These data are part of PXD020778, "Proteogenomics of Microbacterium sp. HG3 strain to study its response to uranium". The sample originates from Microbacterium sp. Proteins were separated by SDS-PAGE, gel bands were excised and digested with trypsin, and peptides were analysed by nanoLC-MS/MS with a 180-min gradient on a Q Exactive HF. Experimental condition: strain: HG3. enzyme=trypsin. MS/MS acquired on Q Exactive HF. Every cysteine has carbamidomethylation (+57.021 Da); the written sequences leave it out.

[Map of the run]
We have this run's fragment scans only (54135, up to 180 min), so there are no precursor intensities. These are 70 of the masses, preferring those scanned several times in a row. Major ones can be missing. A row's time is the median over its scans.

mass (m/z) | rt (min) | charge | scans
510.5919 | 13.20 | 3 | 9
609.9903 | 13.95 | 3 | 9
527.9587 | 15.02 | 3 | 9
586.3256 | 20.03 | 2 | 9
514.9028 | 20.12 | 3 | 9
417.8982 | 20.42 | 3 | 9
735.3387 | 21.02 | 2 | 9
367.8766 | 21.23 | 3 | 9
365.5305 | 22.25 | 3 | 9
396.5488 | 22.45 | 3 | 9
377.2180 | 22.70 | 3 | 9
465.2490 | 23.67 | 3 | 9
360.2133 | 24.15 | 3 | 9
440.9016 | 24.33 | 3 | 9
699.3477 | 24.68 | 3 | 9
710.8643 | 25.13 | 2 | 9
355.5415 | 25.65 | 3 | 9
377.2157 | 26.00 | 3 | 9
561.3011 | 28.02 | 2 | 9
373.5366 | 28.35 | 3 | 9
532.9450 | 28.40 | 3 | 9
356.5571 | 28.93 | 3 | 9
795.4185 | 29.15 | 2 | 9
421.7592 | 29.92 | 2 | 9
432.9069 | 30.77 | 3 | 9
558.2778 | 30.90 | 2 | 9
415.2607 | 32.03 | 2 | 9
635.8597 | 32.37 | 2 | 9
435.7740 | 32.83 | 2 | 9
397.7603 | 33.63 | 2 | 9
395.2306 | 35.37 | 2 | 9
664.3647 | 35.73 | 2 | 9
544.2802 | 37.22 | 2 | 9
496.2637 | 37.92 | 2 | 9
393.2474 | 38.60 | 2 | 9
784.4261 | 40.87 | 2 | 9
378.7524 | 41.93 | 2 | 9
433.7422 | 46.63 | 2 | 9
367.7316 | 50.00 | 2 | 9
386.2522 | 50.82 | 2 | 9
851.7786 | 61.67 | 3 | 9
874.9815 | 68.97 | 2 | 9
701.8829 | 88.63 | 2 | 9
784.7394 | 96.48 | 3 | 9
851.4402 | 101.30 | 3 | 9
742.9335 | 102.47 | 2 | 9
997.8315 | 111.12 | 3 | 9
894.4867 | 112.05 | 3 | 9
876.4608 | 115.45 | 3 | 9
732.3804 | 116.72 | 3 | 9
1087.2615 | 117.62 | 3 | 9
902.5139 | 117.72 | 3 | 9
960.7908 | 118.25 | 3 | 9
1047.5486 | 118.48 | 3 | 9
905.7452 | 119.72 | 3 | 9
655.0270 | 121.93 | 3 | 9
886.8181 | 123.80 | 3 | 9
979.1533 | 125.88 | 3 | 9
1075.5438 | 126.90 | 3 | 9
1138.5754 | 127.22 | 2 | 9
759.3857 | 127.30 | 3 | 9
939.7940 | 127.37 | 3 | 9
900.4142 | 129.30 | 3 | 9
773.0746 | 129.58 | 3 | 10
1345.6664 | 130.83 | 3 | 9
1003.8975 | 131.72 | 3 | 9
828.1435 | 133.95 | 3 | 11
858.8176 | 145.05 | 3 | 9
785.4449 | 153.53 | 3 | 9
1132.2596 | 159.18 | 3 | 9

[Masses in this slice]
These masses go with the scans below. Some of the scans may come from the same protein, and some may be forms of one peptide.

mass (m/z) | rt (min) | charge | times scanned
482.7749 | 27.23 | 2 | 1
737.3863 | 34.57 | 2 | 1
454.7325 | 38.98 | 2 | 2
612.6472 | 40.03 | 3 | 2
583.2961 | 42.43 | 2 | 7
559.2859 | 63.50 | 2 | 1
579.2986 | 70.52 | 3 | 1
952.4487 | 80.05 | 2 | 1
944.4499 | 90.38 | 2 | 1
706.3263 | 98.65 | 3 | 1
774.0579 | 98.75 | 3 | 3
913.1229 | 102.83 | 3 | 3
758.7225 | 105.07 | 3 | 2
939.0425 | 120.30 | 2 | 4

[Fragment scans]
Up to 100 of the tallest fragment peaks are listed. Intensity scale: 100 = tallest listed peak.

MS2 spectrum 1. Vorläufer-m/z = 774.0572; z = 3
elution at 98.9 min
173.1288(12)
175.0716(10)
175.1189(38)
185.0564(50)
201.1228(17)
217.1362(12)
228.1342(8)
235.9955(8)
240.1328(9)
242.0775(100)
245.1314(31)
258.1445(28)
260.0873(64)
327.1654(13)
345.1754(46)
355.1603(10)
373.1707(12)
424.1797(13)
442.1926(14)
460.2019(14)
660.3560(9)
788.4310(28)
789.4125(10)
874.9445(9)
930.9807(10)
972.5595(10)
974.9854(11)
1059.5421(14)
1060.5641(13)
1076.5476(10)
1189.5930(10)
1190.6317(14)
Fragment assignments:
175.1189: y1+
1076.5476: y8+
930.9807: y16++
1059.5421: y19++
260.0873: b3+
373.1707: b4+
460.2019: b5+
185.0564: b2-H2O+
242.0775: b3-H2O+
355.1603: b4-H2O+
442.1926: b5-H2O+
175.0716: a2+
345.1754: a4+
173.1288: int. IS-CO
201.1228: int. IS
228.1342: int. GAV
240.1328: int. SGI-H2O
258.1445: int. SGI
Rank 1: DSGISLGAVSDLEPYWEAVRR
How sure: 90%
Alternative assignments: none found

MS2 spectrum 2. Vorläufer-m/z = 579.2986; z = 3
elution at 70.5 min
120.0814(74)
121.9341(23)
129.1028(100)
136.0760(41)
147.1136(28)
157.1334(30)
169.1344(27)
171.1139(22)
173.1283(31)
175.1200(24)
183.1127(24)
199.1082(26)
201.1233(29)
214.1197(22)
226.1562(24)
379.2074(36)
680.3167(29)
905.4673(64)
Fragment assignments:
175.1200: y1+
379.2074: y3+
680.3167: y5+
905.4673: y7+
199.1082: b2+
171.1139: a2+
226.1562: int. PK
120.0814: imm F
136.0760: imm Y
Rank 1: TPGGLLYEPKWDGFR
How sure: 90%
Alternative assignments: none found

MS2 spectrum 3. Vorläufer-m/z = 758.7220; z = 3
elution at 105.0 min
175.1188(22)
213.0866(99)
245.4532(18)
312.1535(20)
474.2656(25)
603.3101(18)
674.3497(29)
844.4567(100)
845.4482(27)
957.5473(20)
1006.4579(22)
Fragment assignments:
175.1188: y1+
474.2656: y4+
603.3101: y5+
674.3497: y6+
844.4567: y8+
957.5473: y9+
1006.4579: b7+
213.0866: int. PD
312.1535: int. PDV
Rank 1: FHWIM[+15.9949]FQPDVIGLAEGIER
How sure: 90%
Alternative assignments: none found

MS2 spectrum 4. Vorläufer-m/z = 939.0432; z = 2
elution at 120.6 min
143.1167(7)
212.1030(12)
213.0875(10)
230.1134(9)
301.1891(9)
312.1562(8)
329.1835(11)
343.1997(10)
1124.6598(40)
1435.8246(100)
Fragment assignments:
1124.6598: y10+
1435.8246: y13+
230.1134: b3+
329.1835: b4+
212.1030: b3-H2O+
301.1891: a4+
213.0875: int. PD
312.1562: int. PDV
Rank 1: ASAVLPDVPVLEALEVVR
How sure: 30%
Alternative assignments: ASAVLPDVPVLDALEIVR [30%]; something else [40%]
Another sequence also explains some of the peaks.

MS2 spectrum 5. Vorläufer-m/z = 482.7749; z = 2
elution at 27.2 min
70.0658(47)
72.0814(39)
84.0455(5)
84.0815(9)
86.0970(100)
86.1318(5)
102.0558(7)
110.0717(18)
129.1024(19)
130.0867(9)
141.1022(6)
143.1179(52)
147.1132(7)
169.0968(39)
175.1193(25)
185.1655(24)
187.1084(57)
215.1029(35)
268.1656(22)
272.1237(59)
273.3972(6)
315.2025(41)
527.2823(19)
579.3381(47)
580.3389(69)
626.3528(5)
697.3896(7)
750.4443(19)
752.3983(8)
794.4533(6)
Fragment assignments:
147.1132: y1+
315.2025: y3+
527.2823: y5+
626.3528: y6+
697.3896: y7+
794.4533: y8+
268.1656: b3+
129.1024: y1-H2O+
130.0867: y1-NH3+
143.1179: a2+
70.0658: imm P
72.0814: imm V
84.0815: imm K-NH3
Rank 1: AVPAVPDPAK
How sure: 99%
Alternative assignments: none found

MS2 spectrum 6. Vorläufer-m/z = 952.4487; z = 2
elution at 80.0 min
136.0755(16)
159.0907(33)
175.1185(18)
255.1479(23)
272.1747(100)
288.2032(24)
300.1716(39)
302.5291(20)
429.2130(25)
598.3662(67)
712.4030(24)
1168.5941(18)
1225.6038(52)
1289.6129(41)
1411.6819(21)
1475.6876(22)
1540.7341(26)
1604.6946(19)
Fragment assignments:
175.1185: y1+
288.2032: y2+
598.3662: y5+
712.4030: y6+
1289.6129: y12+
1475.6876: y13+
300.1716: b2+
429.2130: b3+
1168.5941: y11-CH4SO+
1225.6038: y12-CH4SO+
1411.6819: y13-CH4SO+
1540.7341: y14-CH4SO+
272.1747: a2+
159.0907: imm W
Rank 1: WIEWGGCGM[+15.9949]VNPNVLR
How sure: 90%
Alternative assignments: none found

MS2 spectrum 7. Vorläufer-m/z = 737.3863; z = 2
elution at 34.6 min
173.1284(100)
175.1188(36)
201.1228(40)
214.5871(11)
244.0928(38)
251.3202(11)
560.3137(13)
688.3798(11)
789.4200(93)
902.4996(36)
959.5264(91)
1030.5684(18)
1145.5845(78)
Fragment assignments:
175.1188: y1+
560.3137: y5+
789.4200: y7+
902.4996: y8+
959.5264: y9+
1030.5684: y10+
1145.5845: y11+
201.1228: b2+
173.1284: a2+
244.0928: int. QD
Rank 1: SLQDAGLTQTNVAR
How sure: 99%
Alternative assignments: none found

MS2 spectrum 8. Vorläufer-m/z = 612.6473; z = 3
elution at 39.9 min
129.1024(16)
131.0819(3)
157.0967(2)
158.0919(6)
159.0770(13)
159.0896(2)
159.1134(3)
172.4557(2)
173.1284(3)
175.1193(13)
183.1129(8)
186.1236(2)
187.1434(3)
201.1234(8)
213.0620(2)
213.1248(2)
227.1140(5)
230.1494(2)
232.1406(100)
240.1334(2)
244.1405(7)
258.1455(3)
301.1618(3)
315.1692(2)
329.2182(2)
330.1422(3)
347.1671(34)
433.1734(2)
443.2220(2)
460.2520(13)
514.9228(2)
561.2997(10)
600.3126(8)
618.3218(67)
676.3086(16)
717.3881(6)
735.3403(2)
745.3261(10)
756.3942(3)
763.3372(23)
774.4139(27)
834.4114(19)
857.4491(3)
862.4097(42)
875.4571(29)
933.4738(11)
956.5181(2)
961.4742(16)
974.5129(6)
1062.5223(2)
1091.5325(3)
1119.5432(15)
Fragment assignments:
175.1193: y1+
232.1406: y2+
244.1405: b2+
676.3086: b6+
763.3372: b7+
862.4097: b8+
961.4742: b9+
1062.5223: b10+
1119.5432: b11+
158.0919: y1-NH3+
600.3126: y6-NH3+
756.3942: y8-NH3+
857.4491: y9-NH3+
956.5181: y10-NH3+
227.1140: b2-NH3+
330.1422: b6-NH3++
745.3261: b7-H2O+
735.3403: a7+
834.4114: a8+
933.4738: a9+
129.1024: int. GV-CO
131.0819: int. TG-CO
157.0967: int. GV
159.0770: int. TG
173.1284: int. VT-CO
183.1129: int. VT-H2O
201.1234: int. VT
240.1334: int. VTG-H2O
258.1455: int. VTG
315.1692: int. TGVG
433.1734: int. PYGD
Rank 1: SRPYGDSVVTGVGTINGR as its M+1 isotope
How sure: 90%
Alternative assignments: none found

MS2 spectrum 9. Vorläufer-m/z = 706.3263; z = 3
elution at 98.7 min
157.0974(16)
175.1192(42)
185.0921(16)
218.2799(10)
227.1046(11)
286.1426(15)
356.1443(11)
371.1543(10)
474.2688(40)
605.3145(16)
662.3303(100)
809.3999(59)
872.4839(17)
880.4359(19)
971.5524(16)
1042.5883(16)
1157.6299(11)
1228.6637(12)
Fragment assignments:
175.1192: y1+
474.2688: y4+
605.3145: y5+
662.3303: y6+
809.3999: y7+
880.4359: y8+
227.1046: int. PE
286.1426: int. GID
356.1443: int. PEE
Rank 1: AAGIDPEEYSGFAFGMGIER
How sure: 90%
Alternative assignments: none found
Further peaks fit a co-eluting peptide: SPADAVDDLGALLR [z=2] - b2+ 185.0921, b4+ 371.1543, y8+ 872.4839, y9+ 971.5524, y10+ 1042.5883, y12+ 1228.6637

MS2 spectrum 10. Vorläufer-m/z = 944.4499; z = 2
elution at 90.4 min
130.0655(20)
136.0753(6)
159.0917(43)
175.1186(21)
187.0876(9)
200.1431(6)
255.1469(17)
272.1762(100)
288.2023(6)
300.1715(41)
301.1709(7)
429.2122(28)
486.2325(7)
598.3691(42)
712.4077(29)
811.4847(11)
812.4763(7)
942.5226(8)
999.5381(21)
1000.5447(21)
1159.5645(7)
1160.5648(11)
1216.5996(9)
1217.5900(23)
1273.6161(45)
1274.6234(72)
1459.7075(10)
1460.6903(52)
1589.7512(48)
Against scan 6, the neutral mass is about 16.00 Da lighter. The peaks in common include that scan's b2+, b3+, y1+, y2+, y5+ and y6+. Shifted by that mass: scan 6's y12+ to 1273.6161, y13+ to 1459.7075.
Fragment assignments:
175.1186: y1+
288.2023: y2+
598.3691: y5+
712.4077: y6+
811.4847: y7+
942.5226: y8+
999.5381: y9+
1159.5645: y10+
1216.5996: y11+
1273.6161: y12+
1459.7075: y13+
300.1715: b2+
429.2122: b3+
272.1762: a2+
486.2325: int. IEWG
159.0917: imm W
1000.5447: y9+ isotope
Rank 1: WIEWGGCGMVNPNVLR
How sure: 99%
Alternative assignments: none found

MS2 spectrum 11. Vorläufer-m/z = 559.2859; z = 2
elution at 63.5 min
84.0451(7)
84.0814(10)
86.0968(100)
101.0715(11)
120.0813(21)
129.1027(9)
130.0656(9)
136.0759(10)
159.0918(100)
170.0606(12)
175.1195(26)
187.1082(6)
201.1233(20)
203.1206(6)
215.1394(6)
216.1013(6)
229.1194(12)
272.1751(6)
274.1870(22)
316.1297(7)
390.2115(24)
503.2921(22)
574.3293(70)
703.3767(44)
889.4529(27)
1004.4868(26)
Fragment assignments:
175.1195: y1+
390.2115: y3+
503.2921: y4+
574.3293: y5+
703.3767: y6+
889.4529: y7+
1004.4868: y8+
229.1194: b2+
201.1233: a2+
316.1297: int. WE
84.0451: imm E-H2O
86.0968: imm L/I
101.0715: imm Q
159.0918: imm W
Rank 1: LDWEALSQR
How sure: 99%
Alternative assignments: none found

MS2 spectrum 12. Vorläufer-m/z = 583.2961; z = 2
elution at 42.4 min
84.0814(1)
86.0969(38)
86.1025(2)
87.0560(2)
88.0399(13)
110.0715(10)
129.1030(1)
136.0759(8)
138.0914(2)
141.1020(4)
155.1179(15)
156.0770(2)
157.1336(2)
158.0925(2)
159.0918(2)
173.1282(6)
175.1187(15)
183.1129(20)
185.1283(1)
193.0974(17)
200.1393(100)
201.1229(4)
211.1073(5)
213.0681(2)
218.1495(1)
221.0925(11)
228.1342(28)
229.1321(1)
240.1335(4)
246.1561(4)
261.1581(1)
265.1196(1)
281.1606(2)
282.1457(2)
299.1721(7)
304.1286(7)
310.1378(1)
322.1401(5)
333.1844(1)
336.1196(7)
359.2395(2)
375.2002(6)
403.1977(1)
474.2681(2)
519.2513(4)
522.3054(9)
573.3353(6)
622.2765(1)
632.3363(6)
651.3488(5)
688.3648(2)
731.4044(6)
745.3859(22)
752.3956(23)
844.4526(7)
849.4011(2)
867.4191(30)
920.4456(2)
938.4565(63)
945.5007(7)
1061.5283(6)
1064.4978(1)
Fragment assignments:
175.1187: y1+
246.1561: y2+
359.2395: y3+
522.3054: y4+
651.3488: y5+
752.3956: y6+
867.4191: y7+
938.4565: y8+
228.1342: b2+
299.1721: b3+
920.4456: b8+
158.0925: y1-NH3+
229.1321: y2-NH3+
849.4011: y7-H2O+
211.1073: b2-NH3+
281.1606: b3-H2O+
282.1457: b3-NH3+
87.0560: a1+
200.1393: a2+
157.1336: int. LA-CO
185.1283: int. LA
86.0969: imm L/I
88.0399: imm D
136.0759: imm Y
Rank 1: NLADTEYLAR
How sure: 99%
Alternative assignments: none found
Further peaks fit a co-eluting peptide: GYTVGDVVAER [z=2] - b2+ 221.0925, b3+ 322.1401, y3+ 375.2002, y4+ 474.2681, y5+ 573.3353, y6+ 688.3648, y7+ 745.3859, y8+ 844.4526, y9+ 945.5007

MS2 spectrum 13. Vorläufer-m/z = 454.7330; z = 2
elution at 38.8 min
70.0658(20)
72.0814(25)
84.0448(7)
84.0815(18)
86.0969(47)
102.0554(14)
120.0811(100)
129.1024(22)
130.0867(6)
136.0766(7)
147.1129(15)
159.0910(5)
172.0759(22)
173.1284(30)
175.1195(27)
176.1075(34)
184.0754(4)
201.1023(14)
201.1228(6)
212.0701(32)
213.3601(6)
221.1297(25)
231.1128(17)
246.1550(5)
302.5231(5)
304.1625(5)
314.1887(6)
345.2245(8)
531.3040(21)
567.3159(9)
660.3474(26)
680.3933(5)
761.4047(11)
Fragment assignments:
175.1195: y1+
246.1550: y2+
345.2245: y3+
531.3040: y4+
660.3474: y5+
231.1128: b2-H2O+
221.1297: a2+
72.0814: imm V
84.0448: imm E-H2O
102.0554: imm E
120.0811: imm F
159.0910: imm W
Rank 1: FTEWVAR
How sure: 99%
Alternative assignments: none found

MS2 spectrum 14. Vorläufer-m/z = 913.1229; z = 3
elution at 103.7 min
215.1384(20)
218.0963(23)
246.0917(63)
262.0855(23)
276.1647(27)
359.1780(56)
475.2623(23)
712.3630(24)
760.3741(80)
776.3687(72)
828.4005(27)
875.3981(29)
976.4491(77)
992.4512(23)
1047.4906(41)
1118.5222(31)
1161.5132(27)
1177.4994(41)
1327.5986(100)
Fragment assignments: no ion series assigned
Rank 1: no confident match

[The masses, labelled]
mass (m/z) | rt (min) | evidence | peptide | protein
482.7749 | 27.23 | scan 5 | AVPAVPDPAK | DNA ligase (ATP) (A0AAD3X3N5)
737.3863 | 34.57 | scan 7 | SLQDAGLTQTNVAR | ABC transporter substrate-binding protein (A0AAJ5VD50)
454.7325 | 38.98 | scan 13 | FTEWVAR | DUF1003 domain-containing protein (A0A2T7WEI6)
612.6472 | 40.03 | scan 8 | SRPYGDSVVTGVGTINGR as its M+1 isotope | Acyl-CoA carboxylase subunit beta (A0AAJ5VDB9)
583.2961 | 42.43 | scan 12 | NLADTEYLAR | DUF1003 domain-containing protein (A0A2T7WEI6)
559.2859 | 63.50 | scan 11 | LDWEALSQR | DNA ligase (ATP) (A0AAD3X3N5)
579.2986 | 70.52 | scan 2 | TPGGLLYEPKWDGFR | DNA ligase (ATP) (A0AAD3X3N5)
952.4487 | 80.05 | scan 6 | WIEWGGCGM[+15.9949]VNPNVLR | pheS
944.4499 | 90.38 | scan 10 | WIEWGGCGMVNPNVLR | pheS
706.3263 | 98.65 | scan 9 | AAGIDPEEYSGFAFGMGIER | a variant or close relative of pheS
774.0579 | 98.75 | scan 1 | DSGISLGAVSDLEPYWEAVRR | -
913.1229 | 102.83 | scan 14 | unknown | -
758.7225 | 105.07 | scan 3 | FHWIM[+15.9949]FQPDVIGLAEGIER | -
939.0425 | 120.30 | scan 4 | ASAVLPDVPVLEALEVVR (only a guess) | DUF2520 domain-containing protein (A0AAJ5VCG5), if the peptide is right

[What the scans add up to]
- Scans 2, 5 and 11: 3 peptides of DNA ligase (ATP) (F6W70_14350, A0AAD3X3N5, Microbacterium maritypicum). These scans cover residues 13-37 and 94-102 of its 347 residues.
- Scans 6, 9 and 10: 2 peptides of Phenylalanine--tRNA ligase alpha subunit (pheS, A0A4Y4B6A5, Microbacterium maritypicum) or of its close relatives.
- Scans 12 and 13: 2 peptides of DUF1003 domain-containing protein (DC432_09970, A0A2T7WEI6, Microbacterium testaceum). These scans cover residues 35-41 and 122-131 of its 181 residues.